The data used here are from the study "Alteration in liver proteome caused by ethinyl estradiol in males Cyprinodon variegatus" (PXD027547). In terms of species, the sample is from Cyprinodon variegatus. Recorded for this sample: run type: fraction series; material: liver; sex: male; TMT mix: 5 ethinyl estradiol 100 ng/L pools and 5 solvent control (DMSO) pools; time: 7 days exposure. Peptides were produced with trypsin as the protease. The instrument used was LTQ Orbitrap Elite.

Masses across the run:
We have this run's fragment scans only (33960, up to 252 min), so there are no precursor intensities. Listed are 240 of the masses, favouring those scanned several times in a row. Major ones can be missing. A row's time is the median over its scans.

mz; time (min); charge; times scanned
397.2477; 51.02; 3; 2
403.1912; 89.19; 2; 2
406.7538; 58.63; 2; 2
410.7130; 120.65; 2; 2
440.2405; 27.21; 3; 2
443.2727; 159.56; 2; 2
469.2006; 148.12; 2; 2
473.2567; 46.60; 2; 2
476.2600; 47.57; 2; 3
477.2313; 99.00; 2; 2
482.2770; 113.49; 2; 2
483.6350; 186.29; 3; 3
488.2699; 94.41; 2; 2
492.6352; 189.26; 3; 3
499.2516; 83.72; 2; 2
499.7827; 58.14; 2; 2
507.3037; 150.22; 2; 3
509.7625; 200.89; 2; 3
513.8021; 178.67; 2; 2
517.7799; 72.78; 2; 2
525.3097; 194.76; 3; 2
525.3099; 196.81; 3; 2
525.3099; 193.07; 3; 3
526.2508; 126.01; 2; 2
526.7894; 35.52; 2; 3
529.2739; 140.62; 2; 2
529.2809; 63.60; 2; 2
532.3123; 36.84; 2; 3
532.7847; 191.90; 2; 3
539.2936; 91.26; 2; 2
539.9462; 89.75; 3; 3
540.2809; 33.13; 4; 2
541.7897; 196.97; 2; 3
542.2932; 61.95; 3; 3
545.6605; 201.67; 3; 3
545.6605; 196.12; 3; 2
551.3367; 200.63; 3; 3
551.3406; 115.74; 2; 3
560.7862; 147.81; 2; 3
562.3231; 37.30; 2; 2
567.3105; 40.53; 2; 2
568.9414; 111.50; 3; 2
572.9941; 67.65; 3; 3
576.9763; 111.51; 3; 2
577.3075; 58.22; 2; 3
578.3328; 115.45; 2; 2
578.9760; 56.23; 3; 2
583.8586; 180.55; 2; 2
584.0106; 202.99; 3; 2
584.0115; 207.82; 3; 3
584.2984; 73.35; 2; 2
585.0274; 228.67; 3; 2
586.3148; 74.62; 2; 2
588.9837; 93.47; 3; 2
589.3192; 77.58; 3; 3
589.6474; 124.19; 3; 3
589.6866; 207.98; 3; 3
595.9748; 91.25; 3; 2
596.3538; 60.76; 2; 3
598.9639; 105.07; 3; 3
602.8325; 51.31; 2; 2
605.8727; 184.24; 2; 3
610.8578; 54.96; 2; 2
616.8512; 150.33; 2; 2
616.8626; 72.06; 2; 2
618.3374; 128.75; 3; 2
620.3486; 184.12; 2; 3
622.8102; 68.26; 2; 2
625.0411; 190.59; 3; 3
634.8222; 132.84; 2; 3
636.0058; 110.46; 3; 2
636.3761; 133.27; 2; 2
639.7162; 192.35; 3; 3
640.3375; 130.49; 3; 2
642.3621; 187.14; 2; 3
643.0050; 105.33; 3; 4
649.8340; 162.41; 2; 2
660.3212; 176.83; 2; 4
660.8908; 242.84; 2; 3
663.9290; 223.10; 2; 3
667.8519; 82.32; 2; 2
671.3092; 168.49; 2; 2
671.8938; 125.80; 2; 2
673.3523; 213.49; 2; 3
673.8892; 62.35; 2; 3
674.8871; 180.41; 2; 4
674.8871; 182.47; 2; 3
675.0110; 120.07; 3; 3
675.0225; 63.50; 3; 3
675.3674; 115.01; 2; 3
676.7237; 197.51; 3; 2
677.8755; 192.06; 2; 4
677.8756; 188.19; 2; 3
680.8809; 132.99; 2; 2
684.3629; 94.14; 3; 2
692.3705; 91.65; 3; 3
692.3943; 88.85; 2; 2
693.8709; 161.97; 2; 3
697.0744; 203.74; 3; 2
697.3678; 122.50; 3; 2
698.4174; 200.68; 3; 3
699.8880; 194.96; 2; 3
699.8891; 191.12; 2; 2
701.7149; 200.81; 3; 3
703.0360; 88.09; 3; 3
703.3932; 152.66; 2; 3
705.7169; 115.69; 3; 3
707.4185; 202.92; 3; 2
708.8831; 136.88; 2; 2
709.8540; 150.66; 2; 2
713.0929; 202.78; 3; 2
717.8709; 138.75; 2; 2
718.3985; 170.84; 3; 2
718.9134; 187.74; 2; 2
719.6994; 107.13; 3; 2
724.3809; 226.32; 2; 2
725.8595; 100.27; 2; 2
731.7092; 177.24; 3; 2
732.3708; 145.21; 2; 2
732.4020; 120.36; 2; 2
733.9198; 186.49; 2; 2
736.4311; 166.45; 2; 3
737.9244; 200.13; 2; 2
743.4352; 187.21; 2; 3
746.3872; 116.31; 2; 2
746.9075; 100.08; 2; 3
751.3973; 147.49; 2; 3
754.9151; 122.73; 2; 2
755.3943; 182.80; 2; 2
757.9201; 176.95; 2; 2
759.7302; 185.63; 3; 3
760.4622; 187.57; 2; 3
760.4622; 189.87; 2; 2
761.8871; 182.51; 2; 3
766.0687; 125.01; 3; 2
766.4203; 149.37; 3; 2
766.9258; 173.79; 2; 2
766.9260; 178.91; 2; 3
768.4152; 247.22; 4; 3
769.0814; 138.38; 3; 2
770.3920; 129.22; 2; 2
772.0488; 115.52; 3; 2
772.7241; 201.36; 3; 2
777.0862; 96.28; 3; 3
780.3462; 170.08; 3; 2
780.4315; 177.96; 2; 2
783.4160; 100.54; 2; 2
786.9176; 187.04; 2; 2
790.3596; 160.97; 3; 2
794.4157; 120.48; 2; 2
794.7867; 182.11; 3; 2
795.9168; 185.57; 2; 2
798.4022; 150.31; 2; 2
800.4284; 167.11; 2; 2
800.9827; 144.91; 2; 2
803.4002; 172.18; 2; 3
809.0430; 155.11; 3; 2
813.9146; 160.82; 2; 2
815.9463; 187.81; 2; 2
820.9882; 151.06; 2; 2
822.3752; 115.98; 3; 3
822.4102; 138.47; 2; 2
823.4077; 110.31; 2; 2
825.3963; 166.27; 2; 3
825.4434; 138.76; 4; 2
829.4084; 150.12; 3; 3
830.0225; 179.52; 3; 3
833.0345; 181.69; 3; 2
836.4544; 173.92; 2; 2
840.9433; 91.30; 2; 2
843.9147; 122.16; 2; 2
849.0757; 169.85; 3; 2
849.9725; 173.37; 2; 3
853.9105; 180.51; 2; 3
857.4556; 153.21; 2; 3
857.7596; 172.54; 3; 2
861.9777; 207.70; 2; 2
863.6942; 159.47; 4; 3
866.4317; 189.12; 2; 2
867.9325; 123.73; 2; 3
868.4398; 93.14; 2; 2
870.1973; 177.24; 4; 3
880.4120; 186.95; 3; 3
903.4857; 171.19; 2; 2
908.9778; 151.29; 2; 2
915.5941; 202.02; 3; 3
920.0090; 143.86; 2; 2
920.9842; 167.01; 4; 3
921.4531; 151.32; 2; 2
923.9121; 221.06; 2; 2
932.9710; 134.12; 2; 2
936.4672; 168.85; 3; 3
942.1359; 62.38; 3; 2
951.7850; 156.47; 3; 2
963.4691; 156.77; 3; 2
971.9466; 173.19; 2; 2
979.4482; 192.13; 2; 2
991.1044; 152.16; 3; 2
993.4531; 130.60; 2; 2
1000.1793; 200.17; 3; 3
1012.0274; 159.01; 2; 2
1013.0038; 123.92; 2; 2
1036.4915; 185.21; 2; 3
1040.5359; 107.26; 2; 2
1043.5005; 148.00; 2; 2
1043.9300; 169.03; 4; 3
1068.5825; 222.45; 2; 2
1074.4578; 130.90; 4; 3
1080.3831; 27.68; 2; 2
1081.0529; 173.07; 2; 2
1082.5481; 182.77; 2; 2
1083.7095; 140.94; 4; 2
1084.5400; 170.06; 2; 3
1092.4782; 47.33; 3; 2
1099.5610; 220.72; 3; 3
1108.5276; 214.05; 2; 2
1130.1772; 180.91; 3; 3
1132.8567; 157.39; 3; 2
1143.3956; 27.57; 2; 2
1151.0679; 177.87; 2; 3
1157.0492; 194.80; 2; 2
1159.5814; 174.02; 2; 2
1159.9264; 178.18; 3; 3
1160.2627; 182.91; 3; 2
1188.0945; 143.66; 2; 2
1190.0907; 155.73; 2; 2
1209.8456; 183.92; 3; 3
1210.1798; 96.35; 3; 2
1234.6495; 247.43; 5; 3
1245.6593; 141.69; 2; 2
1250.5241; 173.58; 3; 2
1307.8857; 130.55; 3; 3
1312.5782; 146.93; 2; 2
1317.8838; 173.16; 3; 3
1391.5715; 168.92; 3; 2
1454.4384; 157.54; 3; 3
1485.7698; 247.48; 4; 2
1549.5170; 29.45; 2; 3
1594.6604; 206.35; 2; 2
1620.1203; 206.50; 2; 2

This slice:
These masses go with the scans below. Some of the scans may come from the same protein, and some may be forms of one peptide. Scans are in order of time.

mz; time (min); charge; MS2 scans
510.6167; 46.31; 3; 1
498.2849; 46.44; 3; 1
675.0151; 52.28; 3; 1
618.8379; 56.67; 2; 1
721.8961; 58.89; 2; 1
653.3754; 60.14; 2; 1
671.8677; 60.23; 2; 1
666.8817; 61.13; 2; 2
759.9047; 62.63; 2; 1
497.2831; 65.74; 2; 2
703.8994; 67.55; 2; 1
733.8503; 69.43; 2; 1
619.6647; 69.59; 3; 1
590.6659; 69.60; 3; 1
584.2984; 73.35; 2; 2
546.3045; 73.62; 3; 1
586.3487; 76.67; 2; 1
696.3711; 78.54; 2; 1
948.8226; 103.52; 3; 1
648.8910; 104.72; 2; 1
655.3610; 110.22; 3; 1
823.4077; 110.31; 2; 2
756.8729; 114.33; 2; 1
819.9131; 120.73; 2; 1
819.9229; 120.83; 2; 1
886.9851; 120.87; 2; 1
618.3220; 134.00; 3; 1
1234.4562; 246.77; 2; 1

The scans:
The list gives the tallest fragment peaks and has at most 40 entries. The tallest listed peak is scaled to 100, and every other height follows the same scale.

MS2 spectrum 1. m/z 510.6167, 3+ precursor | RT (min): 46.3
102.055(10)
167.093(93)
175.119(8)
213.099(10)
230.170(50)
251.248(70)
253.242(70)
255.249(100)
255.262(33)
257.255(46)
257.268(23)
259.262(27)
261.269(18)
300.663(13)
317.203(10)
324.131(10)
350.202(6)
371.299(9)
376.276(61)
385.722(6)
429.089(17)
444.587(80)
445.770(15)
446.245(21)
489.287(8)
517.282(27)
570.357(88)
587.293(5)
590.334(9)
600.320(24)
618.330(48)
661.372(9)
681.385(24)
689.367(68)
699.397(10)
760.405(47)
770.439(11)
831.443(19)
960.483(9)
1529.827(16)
Fragment annotation: 570.357 [y(2)]; 689.367 [b(5)]; 376.276 [y(1)]; 230.170 [cleaved tag]; 618.330 [b(4)]; 760.405 [b(6)]; 517.282 [b(3)]; 600.320 [b(4)-H2O]; 681.385 [y(3)-H2O]; 446.245 [b(2)]; 831.443 [b(7)]; 1529.827 [precursor]; 770.439 [y(4)]; 102.055 [E immonium]; 317.203 [b(1)]; 699.397 [y(3)]; 590.334 [a(4)]; 661.372 [a(5)]; 960.483 [b(8)]; 489.287 [a(3)]; 385.722 [y(4) 2+]; 350.202 [y(3) 2+]
Leading candidate: [TMT6plex]-SEATAAAEH[Carbamidomethyl]K[TMT6plex], probability 90%
Source protein: phosphoenolpyruvate carboxykinase (GTP) (A0A3Q2FEZ2)

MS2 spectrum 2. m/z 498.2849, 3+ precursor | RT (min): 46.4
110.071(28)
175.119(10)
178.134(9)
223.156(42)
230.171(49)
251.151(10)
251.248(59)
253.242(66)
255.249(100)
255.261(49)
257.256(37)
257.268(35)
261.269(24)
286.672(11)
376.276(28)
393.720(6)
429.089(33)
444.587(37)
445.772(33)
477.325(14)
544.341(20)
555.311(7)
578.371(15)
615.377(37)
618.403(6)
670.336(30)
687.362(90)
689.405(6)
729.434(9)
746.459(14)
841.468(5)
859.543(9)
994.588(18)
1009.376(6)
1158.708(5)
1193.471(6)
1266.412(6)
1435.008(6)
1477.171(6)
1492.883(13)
Fragment annotation: 687.362 [b(4)]; 230.171 [cleaved tag]; 670.336 [b(4)-NH3]; 376.276 [y(1)]; 544.341 [a(3)]; 578.371 [y(3)]; 477.325 [y(2)]; 286.672 [b(3) 2+]; 555.311 [b(3)-NH3]; 689.405 [y(4)-H2O]; 393.720 [b(5) 2+]
Leading candidate: [TMT6plex]-RGEDVETTK[TMT6plex], probability 99%
Source protein: Endothelial differentiation-related factor 1 (A0A3Q2D9X5)

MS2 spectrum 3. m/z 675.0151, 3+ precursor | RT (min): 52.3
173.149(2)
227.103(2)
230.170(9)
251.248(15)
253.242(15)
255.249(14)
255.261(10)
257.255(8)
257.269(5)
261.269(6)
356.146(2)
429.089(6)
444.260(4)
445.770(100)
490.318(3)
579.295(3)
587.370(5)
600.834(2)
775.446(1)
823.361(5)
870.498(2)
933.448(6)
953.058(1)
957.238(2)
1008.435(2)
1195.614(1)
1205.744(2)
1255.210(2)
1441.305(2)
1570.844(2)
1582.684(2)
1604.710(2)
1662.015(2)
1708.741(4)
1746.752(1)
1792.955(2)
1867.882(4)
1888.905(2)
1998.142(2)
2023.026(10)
Fragment annotation: 2023.026 [precursor]; 230.170 [cleaved tag]; 823.361 [b(5)]; 587.370 [y(3)]; 444.260 [y(6) 2+]; 490.318 [y(2)]; 579.295 [b(3)]; 600.834 [y(9) 2+]; 1008.435 [b(7)]; 870.498 [y(6)-NH3]
Leading candidate: [TMT6plex]-GYEEDNAQSGRPNK[TMT6plex], probability 90%
Source protein: Jupiter microtubule associated homolog 2 (A0A3Q2D6X6)

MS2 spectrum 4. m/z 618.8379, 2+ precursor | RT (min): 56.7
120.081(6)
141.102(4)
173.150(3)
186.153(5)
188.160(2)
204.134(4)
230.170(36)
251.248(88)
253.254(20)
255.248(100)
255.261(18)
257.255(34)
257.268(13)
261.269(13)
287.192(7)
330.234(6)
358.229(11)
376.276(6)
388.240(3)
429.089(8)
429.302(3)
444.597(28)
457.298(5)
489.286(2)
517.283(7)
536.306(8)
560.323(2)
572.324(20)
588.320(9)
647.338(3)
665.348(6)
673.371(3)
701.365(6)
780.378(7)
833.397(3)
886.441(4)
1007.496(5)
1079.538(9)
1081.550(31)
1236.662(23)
Fragment annotation: 230.170 [cleaved tag]; 1236.662 [precursor]; 572.324 [b(4)]; 358.229 [b(2)]; 536.306 [y(2)]; 780.378 [y(4)]; 287.192 [b(1)]; 701.365 [b(5)]; 330.234 [a(2)]; 665.348 [y(3)]; 376.276 [y(1)]; 457.298 [b(3)]; 647.338 [y(3)-H2O]; 429.302 [a(3)]; 673.371 [a(5)]
Leading candidate: [TMT6plex]-GAVDEC[Carbamidomethyl]K[TMT6plex], probability 99%
Source protein: phosphoenolpyruvate carboxykinase (GTP) (A0A3Q2FEZ2)

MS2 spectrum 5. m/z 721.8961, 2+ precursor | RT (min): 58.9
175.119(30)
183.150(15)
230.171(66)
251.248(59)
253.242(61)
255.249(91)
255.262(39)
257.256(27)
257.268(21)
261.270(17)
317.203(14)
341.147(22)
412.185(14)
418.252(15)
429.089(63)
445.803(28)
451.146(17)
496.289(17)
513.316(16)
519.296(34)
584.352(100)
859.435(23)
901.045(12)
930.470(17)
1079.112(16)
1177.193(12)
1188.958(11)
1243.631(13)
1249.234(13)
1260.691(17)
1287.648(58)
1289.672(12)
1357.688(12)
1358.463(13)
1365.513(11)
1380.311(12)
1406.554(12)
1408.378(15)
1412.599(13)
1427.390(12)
Fragment annotation: 584.352 [y(5)]; 230.171 [cleaved tag]; 519.296 [b(3)]; 175.119 [y(1)]; 859.435 [b(6)]; 341.147 [int(PQD)]; 496.289 [y(4)-NH3]; 930.470 [b(7)]; 513.316 [y(4)]; 418.252 [b(2)]; 317.203 [b(1)]; 412.185 [int(PQDA)]
Leading candidate: [TMT6plex]-STTPQDAPIQR, probability 85%
Source protein: ubiquitinyl hydrolase 1 (A0A3Q2C6E5)

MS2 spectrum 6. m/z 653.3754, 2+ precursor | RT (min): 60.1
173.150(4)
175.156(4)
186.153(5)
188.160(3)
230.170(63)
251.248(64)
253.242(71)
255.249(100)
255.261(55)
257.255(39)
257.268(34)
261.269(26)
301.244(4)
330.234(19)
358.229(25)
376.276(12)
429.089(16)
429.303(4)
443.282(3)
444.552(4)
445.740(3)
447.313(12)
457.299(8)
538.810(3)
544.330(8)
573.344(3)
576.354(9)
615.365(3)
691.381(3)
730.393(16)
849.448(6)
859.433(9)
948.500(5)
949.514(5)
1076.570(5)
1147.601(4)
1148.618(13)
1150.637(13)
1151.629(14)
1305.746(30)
Fragment annotation: 230.170 [cleaved tag]; 1305.746 [precursor]; 358.229 [b(1)]; 330.234 [a(1)]; 730.393 [b(5)]; 447.313 [y(2)]; 376.276 [y(1)]; 859.433 [b(6)]; 576.354 [y(3)]; 544.330 [b(3)]; 457.299 [b(2)]; 849.448 [y(6)]; 429.303 [a(2)]; 615.365 [b(4)]; 691.381 [y(4)]
Leading candidate: [TMT6plex]-QVSADEAK[TMT6plex], probability 99%
Source protein: small monomeric GTPase (A0A3Q2E9Y0)

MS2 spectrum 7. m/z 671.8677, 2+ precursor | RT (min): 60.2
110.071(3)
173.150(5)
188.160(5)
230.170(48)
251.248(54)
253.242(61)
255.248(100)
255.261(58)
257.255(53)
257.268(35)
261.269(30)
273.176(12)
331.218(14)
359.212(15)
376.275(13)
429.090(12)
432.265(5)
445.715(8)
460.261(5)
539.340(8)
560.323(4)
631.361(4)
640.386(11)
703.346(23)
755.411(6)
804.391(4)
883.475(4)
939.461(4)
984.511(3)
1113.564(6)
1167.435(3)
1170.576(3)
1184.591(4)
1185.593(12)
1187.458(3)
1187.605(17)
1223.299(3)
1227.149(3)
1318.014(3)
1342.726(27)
Fragment annotation: 230.170 [cleaved tag]; 1342.726 [precursor]; 703.346 [b(4)]; 359.212 [b(1)]; 331.218 [a(1)]; 376.275 [y(1)]; 640.386 [y(3)]; 539.340 [y(2)]; 755.411 [y(4)]; 432.265 [a(2)]; 460.261 [b(2)]; 883.475 [y(5)]; 804.391 [b(5)]; 560.323 [a(3)]; 984.511 [y(6)]
Leading candidate: [TMT6plex]-ETQDTYK[TMT6plex], probability 99%
Source protein: Desmoglein-2-like (DSG2, A0A3Q2EIL3)

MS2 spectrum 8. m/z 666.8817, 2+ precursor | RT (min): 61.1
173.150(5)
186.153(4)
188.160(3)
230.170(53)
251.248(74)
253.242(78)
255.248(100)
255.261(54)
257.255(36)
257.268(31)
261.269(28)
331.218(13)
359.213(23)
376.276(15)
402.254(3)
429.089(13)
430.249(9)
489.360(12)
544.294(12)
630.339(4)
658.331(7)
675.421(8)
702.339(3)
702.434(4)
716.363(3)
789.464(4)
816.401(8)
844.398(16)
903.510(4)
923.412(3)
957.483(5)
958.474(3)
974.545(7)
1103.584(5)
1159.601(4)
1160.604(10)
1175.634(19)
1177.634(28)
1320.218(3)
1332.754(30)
Fragment annotation: 230.170 [cleaved tag]; 1332.754 [precursor]; 359.213 [b(1)]; 844.398 [b(6)]; 376.276 [y(1)]; 331.218 [a(1)]; 544.294 [b(3)]; 489.360 [y(2)]; 430.249 [b(2)]; 675.421 [y(4)]; 816.401 [a(6)]; 974.545 [y(7)]; 658.331 [b(4)]; 957.483 [b(7)]; 903.510 [y(6)]; 789.464 [y(5)]; 630.339 [a(4)]; 402.254 [a(2)]
Leading candidate: [TMT6plex]-EANNGELK[TMT6plex], probability 99%
Source protein: Small RNA binding exonuclease protection factor La (A0A3Q2EHP2)

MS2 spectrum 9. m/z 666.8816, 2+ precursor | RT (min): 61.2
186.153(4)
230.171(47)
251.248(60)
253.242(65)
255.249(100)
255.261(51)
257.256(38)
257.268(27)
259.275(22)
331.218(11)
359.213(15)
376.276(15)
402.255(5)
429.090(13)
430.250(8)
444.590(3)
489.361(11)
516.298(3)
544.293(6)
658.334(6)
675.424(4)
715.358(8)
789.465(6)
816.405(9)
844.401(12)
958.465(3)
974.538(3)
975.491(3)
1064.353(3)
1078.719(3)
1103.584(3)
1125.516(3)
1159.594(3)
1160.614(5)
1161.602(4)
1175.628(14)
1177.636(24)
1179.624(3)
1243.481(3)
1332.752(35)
Same precursor as scan 8 and at about the same time. The peaks in common include that scan's b(3), b(4), b(6), y(1), y(2), y(4), y(5) and y(7).
Fragment annotation: 230.171 [cleaved tag]; 1332.752 [precursor]; 376.276 [y(1)]; 359.213 [b(1)]; 844.401 [b(6)]; 331.218 [a(1)]; 489.361 [y(2)]; 816.405 [a(6)]; 715.358 [b(5)]; 430.250 [b(2)]; 789.465 [y(5)]; 544.293 [b(3)]; 658.334 [b(4)]; 402.255 [a(2)]; 675.424 [y(4)]; 974.538 [y(7)]; 516.298 [a(3)]
Leading candidate: [TMT6plex]-EANNGELK[TMT6plex], probability 99%
Source protein: Small RNA binding exonuclease protection factor La (A0A3Q2EHP2)

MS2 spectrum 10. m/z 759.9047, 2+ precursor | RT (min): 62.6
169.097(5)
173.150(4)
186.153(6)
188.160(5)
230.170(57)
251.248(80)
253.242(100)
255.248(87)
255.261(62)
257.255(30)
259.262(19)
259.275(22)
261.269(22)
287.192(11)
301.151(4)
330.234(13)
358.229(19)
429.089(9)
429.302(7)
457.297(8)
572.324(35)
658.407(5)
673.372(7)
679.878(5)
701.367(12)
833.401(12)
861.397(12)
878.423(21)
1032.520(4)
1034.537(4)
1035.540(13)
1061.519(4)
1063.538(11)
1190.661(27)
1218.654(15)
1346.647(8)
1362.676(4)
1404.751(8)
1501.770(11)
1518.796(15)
Compared with scan 4, this peptide measures about 282.13 Da heavier. Recurring here: that scan's b(1), b(2), b(3), b(4) and b(5). Moved by the same mass: that scan's y(1) to 658.407 (y(4) here).
Fragment annotation: 230.170 [cleaved tag]; 572.324 [b(4)]; 1190.661 [a(7)]; 358.229 [b(2)]; 1518.796 [precursor]; 1218.654 [b(7)]; 330.234 [a(2)]; 861.397 [b(6)]; 833.401 [a(6)]; 701.367 [b(5)]; 287.192 [b(1)]; 457.297 [b(3)]; 429.302 [a(3)]; 673.372 [a(5)]; 658.407 [y(4)]; 301.151 [y(3)]
Leading candidate: [TMT6plex]-GAVDEC[Carbamidomethyl]K[TMT6plex]PAN, probability 99%
Source protein: phosphoenolpyruvate carboxykinase (GTP) (A0A3Q2FEZ2)

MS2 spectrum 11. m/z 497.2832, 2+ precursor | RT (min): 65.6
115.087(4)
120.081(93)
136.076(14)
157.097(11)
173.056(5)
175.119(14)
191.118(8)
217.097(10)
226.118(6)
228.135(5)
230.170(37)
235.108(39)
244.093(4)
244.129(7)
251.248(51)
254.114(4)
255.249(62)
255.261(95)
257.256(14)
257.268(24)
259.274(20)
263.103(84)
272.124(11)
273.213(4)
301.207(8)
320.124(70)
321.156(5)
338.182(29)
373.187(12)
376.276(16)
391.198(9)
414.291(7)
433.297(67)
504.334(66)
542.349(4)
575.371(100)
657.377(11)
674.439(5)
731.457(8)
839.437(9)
Fragment annotation: 575.371 [y(4)]; 120.081 [F immonium]; 263.103 [b(2)]; 320.124 [b(3)]; 433.297 [y(2)]; 504.334 [y(3)]; 235.108 [a(2)]; 230.170 [cleaved tag]; 376.276 [y(1)]; 157.097 [int(GV)]; 272.124 [int(DGV)]; 731.457 [y(6)]; 173.056 [int(DG)]; 674.439 [y(5)]; 228.135 [int(GVA)]
Leading candidate: FDGVAAGK[TMT6plex], probability 99%
Source protein: Hydroxymethylglutaryl-CoA synthase (A0A3Q2EHD3)

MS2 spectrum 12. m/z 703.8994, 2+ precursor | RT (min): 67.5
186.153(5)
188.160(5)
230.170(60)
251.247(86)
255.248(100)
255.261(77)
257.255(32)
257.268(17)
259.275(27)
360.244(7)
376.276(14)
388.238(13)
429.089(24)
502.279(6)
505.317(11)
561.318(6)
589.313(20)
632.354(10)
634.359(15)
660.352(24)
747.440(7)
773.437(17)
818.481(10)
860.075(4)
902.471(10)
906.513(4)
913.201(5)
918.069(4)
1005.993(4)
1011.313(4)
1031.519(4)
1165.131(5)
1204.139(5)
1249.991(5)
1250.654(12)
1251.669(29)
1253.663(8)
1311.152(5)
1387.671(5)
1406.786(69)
Fragment annotation: 1406.786 [precursor]; 230.170 [cleaved tag]; 660.352 [b(5)]; 589.313 [b(4)]; 773.437 [b(6)]; 634.359 [y(3)]; 376.276 [y(1)]; 388.238 [b(2)]; 505.317 [y(2)]; 902.471 [b(7)]; 818.481 [y(5)]; 632.354 [a(5)]; 747.440 [y(4)]; 360.244 [a(2)]; 561.318 [a(4)]; 502.279 [b(3)]; 1031.519 [b(8)]
Leading candidate: [TMT6plex]-GTNSALEEK[TMT6plex], probability 99%
Source protein: Guanosine-3',5'-bis(diphosphate) 3'-pyrophosphohydrolase MESH1 (A0A3Q2DQS5)

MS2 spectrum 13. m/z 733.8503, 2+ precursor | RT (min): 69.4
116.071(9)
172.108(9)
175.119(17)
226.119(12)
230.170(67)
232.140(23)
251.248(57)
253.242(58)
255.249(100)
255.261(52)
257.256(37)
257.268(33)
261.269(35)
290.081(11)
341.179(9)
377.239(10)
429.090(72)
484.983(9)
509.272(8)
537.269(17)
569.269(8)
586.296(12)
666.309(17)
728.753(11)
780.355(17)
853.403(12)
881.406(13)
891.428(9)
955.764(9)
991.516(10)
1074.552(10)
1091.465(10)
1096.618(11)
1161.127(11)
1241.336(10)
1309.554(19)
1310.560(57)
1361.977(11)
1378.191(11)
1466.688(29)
Fragment annotation: 230.170 [cleaved tag]; 1466.688 [precursor]; 232.140 [y(2)]; 537.269 [b(2)]; 780.355 [b(4)]; 666.309 [b(3)]; 175.119 [y(1)]; 881.406 [b(5)]; 586.296 [y(6)]; 853.403 [a(5)]; 377.239 [b(1)]; 509.272 [a(2)]; 569.269 [y(6)-NH3]
Leading candidate: [TMT6plex]-FC[Carbamidomethyl]ENTPAGEGR, probability 99%
Source protein: a variant or close relative of Golgi apparatus protein 1 (A0A3Q2DW66)

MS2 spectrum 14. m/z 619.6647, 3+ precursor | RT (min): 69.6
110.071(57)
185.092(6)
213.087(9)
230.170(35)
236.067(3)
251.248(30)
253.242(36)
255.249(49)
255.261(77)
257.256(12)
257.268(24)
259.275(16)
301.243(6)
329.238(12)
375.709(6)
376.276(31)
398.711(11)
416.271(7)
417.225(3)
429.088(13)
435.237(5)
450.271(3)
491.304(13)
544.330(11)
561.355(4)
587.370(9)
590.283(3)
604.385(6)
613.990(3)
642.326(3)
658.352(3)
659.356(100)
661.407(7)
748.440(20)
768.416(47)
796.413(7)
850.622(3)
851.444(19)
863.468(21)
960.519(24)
Fragment annotation: 659.356 [b(4)]; 110.071 [H immonium]; 768.416 [a(5)]; 230.170 [cleaved tag]; 376.276 [y(1)]; 960.519 [y(7)]; 863.468 [y(6)]; 748.440 [y(5)]; 491.304 [y(2)]; 329.238 [b(1)]; 398.711 [b(5) 2+]; 544.330 [b(3)]; 213.087 [int(PD)]; 796.413 [b(5)]; 661.407 [y(4)]; 416.271 [b(2)]; 185.092 [int(PD-CO)]; 604.385 [y(3)]; 301.243 [a(1)]; 590.283 [b(9)-NH3 2+]; 613.990 [precursor-NH3 3+]; 642.326 [b(4)-NH3]
Leading candidate: [TMT6plex]-VSQDHTPDSGLDK[TMT6plex], probability 99%
Source protein: Hydroxymethylglutaryl-CoA synthase (A0A3Q2EHD3)

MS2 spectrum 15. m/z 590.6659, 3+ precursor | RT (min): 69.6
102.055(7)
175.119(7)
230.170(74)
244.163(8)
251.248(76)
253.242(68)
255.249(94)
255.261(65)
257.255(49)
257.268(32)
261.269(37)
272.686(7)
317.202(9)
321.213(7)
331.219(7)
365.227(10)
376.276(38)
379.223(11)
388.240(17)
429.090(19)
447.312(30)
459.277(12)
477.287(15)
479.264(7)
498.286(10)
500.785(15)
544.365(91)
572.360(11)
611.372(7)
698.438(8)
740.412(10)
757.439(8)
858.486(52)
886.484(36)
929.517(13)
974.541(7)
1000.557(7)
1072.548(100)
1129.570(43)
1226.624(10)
Fragment annotation: 1072.548 [b(7)]; 544.365 [y(3)]; 230.170 [cleaved tag]; 858.486 [a(5)]; 1129.570 [b(8)]; 376.276 [y(1)]; 886.484 [b(5)]; 447.312 [y(2)]; 379.223 [b(4) 2+]; 740.412 [b(4)-NH3]; 1226.624 [b(9)]; 498.286 [b(2)-NH3]; 698.438 [y(5)]; 757.439 [b(4)]; 611.372 [b(3)-NH3]; 321.213 [y(4) 2+]; 272.686 [y(3) 2+]; 102.055 [E immonium]; 479.264 [b(6) 2+]
Leading candidate: [TMT6plex]-RELEEADGPPAK[TMT6plex], probability 99%
Source protein: Small RNA binding exonuclease protection factor La (A0A3Q2EHP2)

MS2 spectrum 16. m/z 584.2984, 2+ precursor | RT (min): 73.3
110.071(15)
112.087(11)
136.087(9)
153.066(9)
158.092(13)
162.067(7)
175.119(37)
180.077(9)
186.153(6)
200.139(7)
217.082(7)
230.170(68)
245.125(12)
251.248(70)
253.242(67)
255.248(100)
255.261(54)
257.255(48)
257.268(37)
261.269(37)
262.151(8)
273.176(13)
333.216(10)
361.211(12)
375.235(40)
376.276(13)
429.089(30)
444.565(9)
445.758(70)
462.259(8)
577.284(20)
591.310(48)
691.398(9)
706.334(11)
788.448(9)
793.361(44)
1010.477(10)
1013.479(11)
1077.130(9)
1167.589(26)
Fragment annotation: 230.170 [cleaved tag]; 591.310 [y(5)]; 793.361 [b(5)]; 375.235 [y(3)]; 175.119 [y(1)]; 1167.589 [precursor]; 577.284 [b(3)]; 158.092 [y(1)-NH3]; 361.211 [b(1)]; 245.125 [y(2)-NH3]; 706.334 [y(6)]; 112.087 [R-NH3 immonium]; 333.216 [a(1)]; 462.259 [b(2)]; 262.151 [y(2)]
Leading candidate: [TMT6plex]-MTN[Deamidated]TDLSR, probability 99%
Source protein: Ribosomal protein L4 (A0A3Q2CHN4)

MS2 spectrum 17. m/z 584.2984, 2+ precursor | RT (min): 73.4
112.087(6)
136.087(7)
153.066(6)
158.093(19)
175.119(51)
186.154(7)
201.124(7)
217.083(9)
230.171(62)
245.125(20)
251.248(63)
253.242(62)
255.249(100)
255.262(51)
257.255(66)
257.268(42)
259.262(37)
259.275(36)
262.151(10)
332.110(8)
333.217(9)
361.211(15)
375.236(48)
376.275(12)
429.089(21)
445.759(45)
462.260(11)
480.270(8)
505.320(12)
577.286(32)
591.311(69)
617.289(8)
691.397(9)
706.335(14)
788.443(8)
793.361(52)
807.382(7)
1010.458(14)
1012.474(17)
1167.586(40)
The same precursor as scan 16 and at about the same time. The peaks in common include scan 16's b(2), b(3), b(5), y(1), y(2), y(3), y(5) and y(6).
Fragment annotation: 591.311 [y(5)]; 230.171 [cleaved tag]; 793.361 [b(5)]; 175.119 [y(1)]; 375.236 [y(3)]; 1167.586 [precursor]; 577.286 [b(3)]; 245.125 [y(2)-NH3]; 158.093 [y(1)-NH3]; 361.211 [b(1)]; 706.335 [y(6)]; 462.260 [b(2)]; 262.151 [y(2)]; 333.217 [a(1)]; 332.110 [int(N[Deamidated]TD)]; 807.382 [y(7)]; 112.087 [R-NH3 immonium]
Leading candidate: [TMT6plex]-MTN[Deamidated]TDLSR, probability 99%
Source protein: Ribosomal protein L4 (A0A3Q2CHN4)

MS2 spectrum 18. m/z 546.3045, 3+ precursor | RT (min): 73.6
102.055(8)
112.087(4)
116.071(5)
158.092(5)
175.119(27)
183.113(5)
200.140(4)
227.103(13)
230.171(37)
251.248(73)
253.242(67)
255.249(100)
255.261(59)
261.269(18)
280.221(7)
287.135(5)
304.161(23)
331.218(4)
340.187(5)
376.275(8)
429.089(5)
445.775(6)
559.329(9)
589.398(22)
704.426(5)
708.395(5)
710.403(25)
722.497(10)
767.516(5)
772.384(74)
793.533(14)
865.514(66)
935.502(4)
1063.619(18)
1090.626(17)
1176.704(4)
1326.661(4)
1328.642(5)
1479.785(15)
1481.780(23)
Fragment annotation: 772.384 [y(6)]; 865.514 [b(3)]; 230.171 [cleaved tag]; 175.119 [y(1)]; 304.161 [y(2)]; 722.497 [a(2)]; 102.055 [E immonium]; 158.092 [y(1)-NH3]; 340.187 [int(PEL)]; 287.135 [y(2)-NH3]; 112.087 [R-NH3 immonium]
Leading candidate: [TMT6plex]-K[TMT6plex]YDPELEER, probability 90%
Source protein: Transgelin (A0A3Q2DJT9)

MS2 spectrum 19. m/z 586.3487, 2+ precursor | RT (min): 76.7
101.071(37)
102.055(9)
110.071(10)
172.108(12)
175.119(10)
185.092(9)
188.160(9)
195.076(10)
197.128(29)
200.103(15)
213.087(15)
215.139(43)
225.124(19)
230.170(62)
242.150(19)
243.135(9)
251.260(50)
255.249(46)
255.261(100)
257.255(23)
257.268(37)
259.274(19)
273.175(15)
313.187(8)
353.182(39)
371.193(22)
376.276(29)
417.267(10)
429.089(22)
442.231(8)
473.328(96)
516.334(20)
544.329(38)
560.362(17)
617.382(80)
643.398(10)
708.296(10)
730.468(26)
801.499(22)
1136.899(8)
Fragment annotation: 473.328 [y(2)]; 617.382 [y(4)]; 230.170 [cleaved tag]; 215.139 [a(2)]; 353.182 [b(3)-H2O]; 101.071 [Q immonium]; 376.276 [y(1)]; 730.468 [y(5)]; 371.193 [b(3)]; 801.499 [y(6)]; 242.150 [int(ALG)]; 225.124 [b(2)-H2O]; 560.362 [y(3)]; 243.135 [b(2)]; 102.055 [a(1)]; 442.231 [b(4)]; 313.187 [int(LQA)]
Leading candidate: ELQALGSPK[TMT6plex], probability 99%
Source protein: Isochorismatase domain containing 2 (A0A3Q2FC95)

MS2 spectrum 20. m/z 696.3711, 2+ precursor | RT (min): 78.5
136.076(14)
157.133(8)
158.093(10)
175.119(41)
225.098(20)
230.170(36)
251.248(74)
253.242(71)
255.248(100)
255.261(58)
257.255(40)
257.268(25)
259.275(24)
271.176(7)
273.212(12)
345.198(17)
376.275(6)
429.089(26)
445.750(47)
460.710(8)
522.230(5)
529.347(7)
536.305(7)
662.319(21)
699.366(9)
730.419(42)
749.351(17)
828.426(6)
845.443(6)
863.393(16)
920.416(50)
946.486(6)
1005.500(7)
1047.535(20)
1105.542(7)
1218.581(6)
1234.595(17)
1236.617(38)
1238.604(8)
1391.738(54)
Fragment annotation: 1391.738 [precursor]; 920.416 [b(7)]; 730.419 [y(7)]; 175.119 [y(1)]; 230.170 [cleaved tag]; 662.319 [b(4)]; 1047.535 [y(10)]; 749.351 [b(5)]; 345.198 [b(1)]; 863.393 [b(6)]; 158.093 [y(1)-NH3]; 271.176 [y(2)-NH3]; 529.347 [y(5)]; 946.486 [y(9)]; 845.443 [y(8)]; 828.426 [y(8)-NH3]
Leading candidate: [TMT6plex]-DTTDSNGLALR, probability 99%
Source protein: D-arabinitol 2-dehydrogenase [ribulose-forming] (A0A3Q2EF93)

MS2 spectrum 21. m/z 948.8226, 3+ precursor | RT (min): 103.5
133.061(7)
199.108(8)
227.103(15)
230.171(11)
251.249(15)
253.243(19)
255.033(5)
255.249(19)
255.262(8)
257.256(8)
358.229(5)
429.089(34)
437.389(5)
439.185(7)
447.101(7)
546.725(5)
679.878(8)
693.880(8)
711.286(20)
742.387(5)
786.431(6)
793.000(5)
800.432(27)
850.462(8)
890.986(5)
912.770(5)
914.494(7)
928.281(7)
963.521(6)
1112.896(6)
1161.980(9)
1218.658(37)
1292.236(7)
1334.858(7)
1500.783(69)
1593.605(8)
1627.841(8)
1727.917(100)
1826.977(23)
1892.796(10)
Fragment annotation: 1727.917 [b(12)]; 1500.783 [b(10)]; 1218.658 [b(7)]; 800.432 [b(11) 2+]; 1826.977 [b(13)]; 227.103 [int(PE)]; 230.171 [cleaved tag]; 693.880 [b(9) 2+]; 199.108 [int(TP)]; 133.061 [y(1)]; 963.521 [b(14) 2+]; 742.387 [b(10)-NH3 2+]; 358.229 [b(2)]
Leading candidate: [TMT6plex]-GAVDEC[Carbamidomethyl]K[TMT6plex]PANVQVVTGTPEETAN, probability 90%
Source protein: phosphoenolpyruvate carboxykinase (GTP) (A0A3Q2FEZ2)

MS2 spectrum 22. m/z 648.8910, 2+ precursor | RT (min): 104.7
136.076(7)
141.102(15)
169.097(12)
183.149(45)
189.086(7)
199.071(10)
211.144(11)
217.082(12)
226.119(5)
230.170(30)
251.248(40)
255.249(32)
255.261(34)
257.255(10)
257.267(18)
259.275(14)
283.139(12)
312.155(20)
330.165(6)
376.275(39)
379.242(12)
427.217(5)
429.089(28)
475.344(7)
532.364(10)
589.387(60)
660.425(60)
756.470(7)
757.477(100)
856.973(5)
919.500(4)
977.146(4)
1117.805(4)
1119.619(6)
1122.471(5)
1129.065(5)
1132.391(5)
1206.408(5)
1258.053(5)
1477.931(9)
Fragment annotation: 757.477 [y(6)]; 660.425 [y(5)]; 589.387 [y(4)]; 183.149 [int(IP-CO)]; 376.275 [y(1)]; 230.170 [cleaved tag]; 312.155 [b(3)-H2O]; 141.102 [int(PA-CO)]; 217.082 [b(2)]; 379.242 [y(6) 2+]; 283.139 [int(PAGG)]; 169.097 [int(PA)]; 211.144 [int(IP)]; 532.364 [y(3)]; 199.071 [b(2)-H2O]; 475.344 [y(2)]; 189.086 [a(2)]; 330.165 [b(3)]; 427.217 [b(4)]; 226.119 [int(PAG)]
Leading candidate: DTIPIPAGGVK[TMT6plex], probability 99%
Source protein: phosphoenolpyruvate carboxykinase (GTP) (A0A3Q2FEZ2)

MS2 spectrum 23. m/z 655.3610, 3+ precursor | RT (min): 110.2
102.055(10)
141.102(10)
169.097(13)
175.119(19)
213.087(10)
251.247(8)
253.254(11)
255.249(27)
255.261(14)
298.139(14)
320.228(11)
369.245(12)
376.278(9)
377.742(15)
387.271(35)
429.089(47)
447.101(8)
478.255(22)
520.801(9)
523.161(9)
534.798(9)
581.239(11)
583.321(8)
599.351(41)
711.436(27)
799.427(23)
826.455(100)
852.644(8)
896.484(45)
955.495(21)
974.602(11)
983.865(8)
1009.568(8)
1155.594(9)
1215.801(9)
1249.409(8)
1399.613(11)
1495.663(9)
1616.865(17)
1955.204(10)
Fragment annotation: 826.455 [b(5)]; 896.484 [y(8)]; 599.351 [y(5)]; 387.271 [y(3)]; 711.436 [b(4)]; 799.427 [y(7)]; 478.255 [b(6) 2+]; 955.495 [b(6)]; 175.119 [y(1)]; 298.139 [int(PAE)]; 169.097 [int(PA)]; 141.102 [int(PA-CO)]; 213.087 [int(PD)]; 102.055 [E immonium]; 534.798 [b(7) 2+]; 583.321 [b(8) 2+]; 1009.568 [y(9)]
Leading candidate: [TMT6plex]-RPLDDELPAEPDLVR, probability 99%
Source protein: Hydroxymethylglutaryl-CoA synthase (A0A3Q2EHD3)

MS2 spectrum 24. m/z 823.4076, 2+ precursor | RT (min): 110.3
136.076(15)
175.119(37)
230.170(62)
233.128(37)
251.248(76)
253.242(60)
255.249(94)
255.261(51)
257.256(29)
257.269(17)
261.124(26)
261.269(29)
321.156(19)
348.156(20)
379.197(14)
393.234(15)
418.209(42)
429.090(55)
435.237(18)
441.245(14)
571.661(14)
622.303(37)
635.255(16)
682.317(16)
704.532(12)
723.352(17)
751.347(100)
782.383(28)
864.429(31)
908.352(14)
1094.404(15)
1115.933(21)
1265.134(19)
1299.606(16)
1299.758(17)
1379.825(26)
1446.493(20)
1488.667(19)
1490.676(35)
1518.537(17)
Fragment annotation: 751.347 [b(5)]; 230.170 [cleaved tag]; 418.209 [y(3)-NH3]; 622.303 [b(4)]; 175.119 [y(1)]; 864.429 [b(6)]; 782.383 [y(6)]; 348.156 [int(PYS)]; 321.156 [y(2)-NH3]; 435.237 [y(3)]; 723.352 [a(5)]; 393.234 [b(1)]; 136.076 [Y immonium]
Leading candidate: [TMT6plex]-YGGDEIPYSPYR, probability 99%
Source protein: Calponin-homology (CH) domain-containing protein (A0A3Q2E459)

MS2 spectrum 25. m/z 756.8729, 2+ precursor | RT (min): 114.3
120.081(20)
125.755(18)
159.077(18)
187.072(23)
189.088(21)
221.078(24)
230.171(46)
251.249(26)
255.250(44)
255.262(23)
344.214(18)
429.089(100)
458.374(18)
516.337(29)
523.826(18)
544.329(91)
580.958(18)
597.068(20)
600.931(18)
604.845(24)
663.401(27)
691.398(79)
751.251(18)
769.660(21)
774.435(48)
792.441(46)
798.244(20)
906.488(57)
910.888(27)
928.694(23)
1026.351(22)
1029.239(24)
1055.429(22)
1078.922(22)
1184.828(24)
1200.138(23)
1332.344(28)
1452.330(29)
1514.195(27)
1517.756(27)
Fragment annotation: 544.329 [b(3)]; 691.398 [b(4)]; 906.488 [b(6)]; 774.435 [b(5)-H2O]; 230.171 [cleaved tag]; 792.441 [b(5)]; 516.337 [a(3)]; 663.401 [a(4)]; 221.078 [y(2)]; 120.081 [F immonium]; 344.214 [b(1)]
Leading candidate: [TMT6plex]-NTVFTNVGETSD, probability 99%
Source protein: phosphoenolpyruvate carboxykinase (GTP) (A0A3Q2FEZ2)

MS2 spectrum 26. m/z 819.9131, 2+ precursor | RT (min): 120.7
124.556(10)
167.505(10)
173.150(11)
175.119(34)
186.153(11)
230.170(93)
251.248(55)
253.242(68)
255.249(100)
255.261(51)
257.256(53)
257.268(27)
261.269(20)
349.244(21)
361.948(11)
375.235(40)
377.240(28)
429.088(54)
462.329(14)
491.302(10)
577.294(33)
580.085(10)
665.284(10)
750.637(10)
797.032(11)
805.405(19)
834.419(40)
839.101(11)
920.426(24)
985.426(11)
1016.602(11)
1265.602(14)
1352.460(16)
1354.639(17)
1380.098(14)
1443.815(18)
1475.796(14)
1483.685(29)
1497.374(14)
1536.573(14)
Fragment annotation: 230.170 [cleaved tag]; 375.235 [y(3)]; 834.419 [b(6)]; 175.119 [y(1)]; 577.294 [y(5)]; 377.240 [b(1)]; 920.426 [y(8)]; 349.244 [a(1)]; 805.405 [y(7)]; 462.329 [a(2)]
Leading candidate: [TMT6plex]-FLGGDDLDSDTVR, probability 90%
Source protein: ATP binding cassette subfamily C member 2 (A0A3Q2CAE9)

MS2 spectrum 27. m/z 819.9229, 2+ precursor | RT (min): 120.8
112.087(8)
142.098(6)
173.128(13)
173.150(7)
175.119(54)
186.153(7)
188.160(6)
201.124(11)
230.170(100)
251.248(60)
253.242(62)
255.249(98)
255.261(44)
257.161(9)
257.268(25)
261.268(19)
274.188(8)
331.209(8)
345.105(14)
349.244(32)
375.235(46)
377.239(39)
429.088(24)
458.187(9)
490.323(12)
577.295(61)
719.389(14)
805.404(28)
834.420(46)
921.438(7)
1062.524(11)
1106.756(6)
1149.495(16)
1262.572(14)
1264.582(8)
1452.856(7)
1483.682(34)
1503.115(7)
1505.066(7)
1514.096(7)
Same precursor as scan 26 and at about the same time. The peaks in common include that scan's b(1), b(6), y(1), y(3), y(5) and y(7).
Fragment annotation: 230.170 [cleaved tag]; 577.295 [y(5)]; 175.119 [y(1)]; 834.420 [b(6)]; 375.235 [y(3)]; 377.239 [b(1)]; 349.244 [a(1)]; 805.404 [y(7)]; 1149.495 [y(11)]; 345.105 [int(GGDD)]; 719.389 [b(5)]; 173.128 [int(TV-CO)]; 490.323 [b(2)]; 201.124 [int(TV)]; 1062.524 [b(8)]; 257.161 [y(2)-NH3]; 274.188 [y(2)]; 1264.582 [b(10)]; 112.087 [R-NH3 immonium]
Leading candidate: [TMT6plex]-FLGGDDLDSDTVR, probability 90%
Source protein: ATP binding cassette subfamily C member 2 (A0A3Q2CAE9)

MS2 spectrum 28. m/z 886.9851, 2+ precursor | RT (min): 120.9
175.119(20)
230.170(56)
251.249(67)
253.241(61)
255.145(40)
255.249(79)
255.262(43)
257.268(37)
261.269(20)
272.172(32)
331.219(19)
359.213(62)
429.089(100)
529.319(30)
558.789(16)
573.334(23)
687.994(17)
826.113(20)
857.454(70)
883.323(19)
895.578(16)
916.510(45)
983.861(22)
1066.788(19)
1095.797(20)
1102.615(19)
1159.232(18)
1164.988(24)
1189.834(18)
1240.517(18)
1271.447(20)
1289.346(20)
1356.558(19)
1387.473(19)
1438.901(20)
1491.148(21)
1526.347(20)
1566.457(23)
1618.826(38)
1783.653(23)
Fragment annotation: 857.454 [b(6)]; 359.213 [b(1)]; 230.170 [cleaved tag]; 916.510 [y(8)]; 255.145 [y(2)-NH3]; 272.172 [y(2)]; 529.319 [b(3)]; 573.334 [y(5)]; 175.119 [y(1)]; 331.219 [a(1)]
Leading candidate: [TMT6plex]-ELGVNDITESTIPR, probability 90%
Source protein: Motile sperm domain containing 2 (A0A3Q2EAX3)

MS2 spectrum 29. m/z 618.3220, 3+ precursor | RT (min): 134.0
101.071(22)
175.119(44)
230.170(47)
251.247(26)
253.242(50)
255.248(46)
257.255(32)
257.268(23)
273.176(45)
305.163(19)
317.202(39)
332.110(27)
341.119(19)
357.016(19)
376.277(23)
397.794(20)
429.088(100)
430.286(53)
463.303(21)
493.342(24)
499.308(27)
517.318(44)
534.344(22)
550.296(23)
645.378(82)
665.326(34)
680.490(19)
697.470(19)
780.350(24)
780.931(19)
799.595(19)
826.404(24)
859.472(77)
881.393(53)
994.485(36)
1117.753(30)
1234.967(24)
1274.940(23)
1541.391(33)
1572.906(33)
Fragment annotation: 645.378 [b(4)]; 859.472 [b(6)]; 430.286 [b(2)]; 881.393 [y(7)]; 230.170 [cleaved tag]; 517.318 [b(3)]; 175.119 [y(1)]; 317.202 [b(1)]; 994.485 [y(8)]; 665.326 [y(5)]; 332.110 [int(TDD)]; 499.308 [b(3)-H2O]; 780.350 [y(6)]; 550.296 [y(4)]; 101.071 [Q immonium]; 305.163 [y(2)-NH3]
Leading candidate: [TMT6plex]-SLSQVDITDDEVFR, probability 99%
Source protein: D-arabinitol 2-dehydrogenase [ribulose-forming] (A0A3Q2EF93)

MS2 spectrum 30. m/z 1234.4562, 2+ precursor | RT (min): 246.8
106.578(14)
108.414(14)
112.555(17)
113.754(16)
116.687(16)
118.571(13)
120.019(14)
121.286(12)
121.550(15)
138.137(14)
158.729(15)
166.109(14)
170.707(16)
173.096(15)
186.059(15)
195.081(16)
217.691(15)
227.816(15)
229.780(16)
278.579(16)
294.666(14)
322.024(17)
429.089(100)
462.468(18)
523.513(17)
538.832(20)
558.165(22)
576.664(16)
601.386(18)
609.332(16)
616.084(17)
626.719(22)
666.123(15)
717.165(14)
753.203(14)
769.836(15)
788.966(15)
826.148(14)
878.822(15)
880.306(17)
Fragment annotation: -
Leading candidate: unidentified

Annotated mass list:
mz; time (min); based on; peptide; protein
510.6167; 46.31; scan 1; [TMT6plex]-SEATAAAEH[Carbamidomethyl]K[TMT6plex]; phosphoenolpyruvate carboxykinase (GTP) (A0A3Q2FEZ2)
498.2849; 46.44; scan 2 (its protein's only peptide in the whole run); [TMT6plex]-RGEDVETTK[TMT6plex]; Endothelial differentiation-related factor 1 (A0A3Q2D9X5) (rests on one peptide)
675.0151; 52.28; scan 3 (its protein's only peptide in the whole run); [TMT6plex]-GYEEDNAQSGRPNK[TMT6plex]; Jupiter microtubule associated homolog 2 (A0A3Q2D6X6) (rests on one peptide)
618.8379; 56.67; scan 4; [TMT6plex]-GAVDEC[Carbamidomethyl]K[TMT6plex]; phosphoenolpyruvate carboxykinase (GTP) (A0A3Q2FEZ2)
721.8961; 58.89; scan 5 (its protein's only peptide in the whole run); [TMT6plex]-STTPQDAPIQR; ubiquitinyl hydrolase 1 (A0A3Q2C6E5) (rests on one peptide)
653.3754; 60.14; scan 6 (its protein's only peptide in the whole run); [TMT6plex]-QVSADEAK[TMT6plex]; small monomeric GTPase (A0A3Q2E9Y0) (rests on one peptide)
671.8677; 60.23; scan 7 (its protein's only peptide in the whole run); [TMT6plex]-ETQDTYK[TMT6plex]; DSG2 (rests on one peptide)
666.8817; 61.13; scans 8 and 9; [TMT6plex]-EANNGELK[TMT6plex]; Small RNA binding exonuclease protection factor La (A0A3Q2EHP2)
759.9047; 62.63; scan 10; [TMT6plex]-GAVDEC[Carbamidomethyl]K[TMT6plex]PAN; phosphoenolpyruvate carboxykinase (GTP) (A0A3Q2FEZ2)
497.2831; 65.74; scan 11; FDGVAAGK[TMT6plex]; Hydroxymethylglutaryl-CoA synthase (A0A3Q2EHD3)
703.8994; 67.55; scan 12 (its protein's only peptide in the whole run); [TMT6plex]-GTNSALEEK[TMT6plex]; Guanosine-3',5'-bis(diphosphate) 3'-pyrophosphohydrolase MESH1 (A0A3Q2DQS5) (rests on one peptide)
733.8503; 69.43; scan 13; [TMT6plex]-FC[Carbamidomethyl]ENTPAGEGR; a variant or close relative of Golgi apparatus protein 1 (A0A3Q2DW66)
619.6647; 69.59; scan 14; [TMT6plex]-VSQDHTPDSGLDK[TMT6plex]; Hydroxymethylglutaryl-CoA synthase (A0A3Q2EHD3)
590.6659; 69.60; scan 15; [TMT6plex]-RELEEADGPPAK[TMT6plex]; Small RNA binding exonuclease protection factor La (A0A3Q2EHP2)
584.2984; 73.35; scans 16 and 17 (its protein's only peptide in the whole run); [TMT6plex]-MTN[Deamidated]TDLSR; Ribosomal protein L4 (A0A3Q2CHN4) (rests on one peptide)
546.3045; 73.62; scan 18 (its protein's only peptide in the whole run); [TMT6plex]-K[TMT6plex]YDPELEER; Transgelin (A0A3Q2DJT9) (rests on one peptide)
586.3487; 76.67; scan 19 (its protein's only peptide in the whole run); ELQALGSPK[TMT6plex]; Isochorismatase domain containing 2 (A0A3Q2FC95) (rests on one peptide)
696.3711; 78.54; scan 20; [TMT6plex]-DTTDSNGLALR; D-arabinitol 2-dehydrogenase [ribulose-forming] (A0A3Q2EF93)
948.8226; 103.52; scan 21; [TMT6plex]-GAVDEC[Carbamidomethyl]K[TMT6plex]PANVQVVTGTPEETAN; phosphoenolpyruvate carboxykinase (GTP) (A0A3Q2FEZ2)
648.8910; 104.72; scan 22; DTIPIPAGGVK[TMT6plex]; phosphoenolpyruvate carboxykinase (GTP) (A0A3Q2FEZ2)
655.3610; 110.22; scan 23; [TMT6plex]-RPLDDELPAEPDLVR; Hydroxymethylglutaryl-CoA synthase (A0A3Q2EHD3)
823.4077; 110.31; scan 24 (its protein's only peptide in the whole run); [TMT6plex]-YGGDEIPYSPYR; Calponin-homology (CH) domain-containing protein (A0A3Q2E459) (rests on one peptide)
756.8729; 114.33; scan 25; [TMT6plex]-NTVFTNVGETSD; phosphoenolpyruvate carboxykinase (GTP) (A0A3Q2FEZ2)
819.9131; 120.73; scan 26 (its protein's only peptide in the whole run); [TMT6plex]-FLGGDDLDSDTVR; ATP binding cassette subfamily C member 2 (A0A3Q2CAE9) (rests on one peptide)
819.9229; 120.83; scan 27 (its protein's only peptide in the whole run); [TMT6plex]-FLGGDDLDSDTVR; ATP binding cassette subfamily C member 2 (A0A3Q2CAE9) (rests on one peptide)
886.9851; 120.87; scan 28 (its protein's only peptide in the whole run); [TMT6plex]-ELGVNDITESTIPR; Motile sperm domain containing 2 (A0A3Q2EAX3) (rests on one peptide)
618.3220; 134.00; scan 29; [TMT6plex]-SLSQVDITDDEVFR; D-arabinitol 2-dehydrogenase [ribulose-forming] (A0A3Q2EF93)
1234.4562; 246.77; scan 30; unlabelled; -

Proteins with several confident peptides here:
- Scans 1, 4, 10, 21, 22 and 25: 6 peptides of phosphoenolpyruvate carboxykinase (GTP) (A0A3Q2FEZ2). These scans cover residues 40-62, 108-118, 363-374 and 470-479 of its 635 residues.
- Scans 8, 9 and 15: 2 peptides of Small RNA binding exonuclease protection factor La (A0A3Q2EHP2). These scans cover residues 287-294 and 381-392 of its 400 residues.
- Scans 11, 14 and 23: 3 peptides of Hydroxymethylglutaryl-CoA synthase (A0A3Q2EHD3). These scans cover residues 78-85, 428-440 and 509-523 of its 554 residues.
- Scans 20 and 29: 2 peptides of D-arabinitol 2-dehydrogenase [ribulose-forming] (A0A3Q2EF93). These scans cover residues 228-238 and 274-287 of its 547 residues.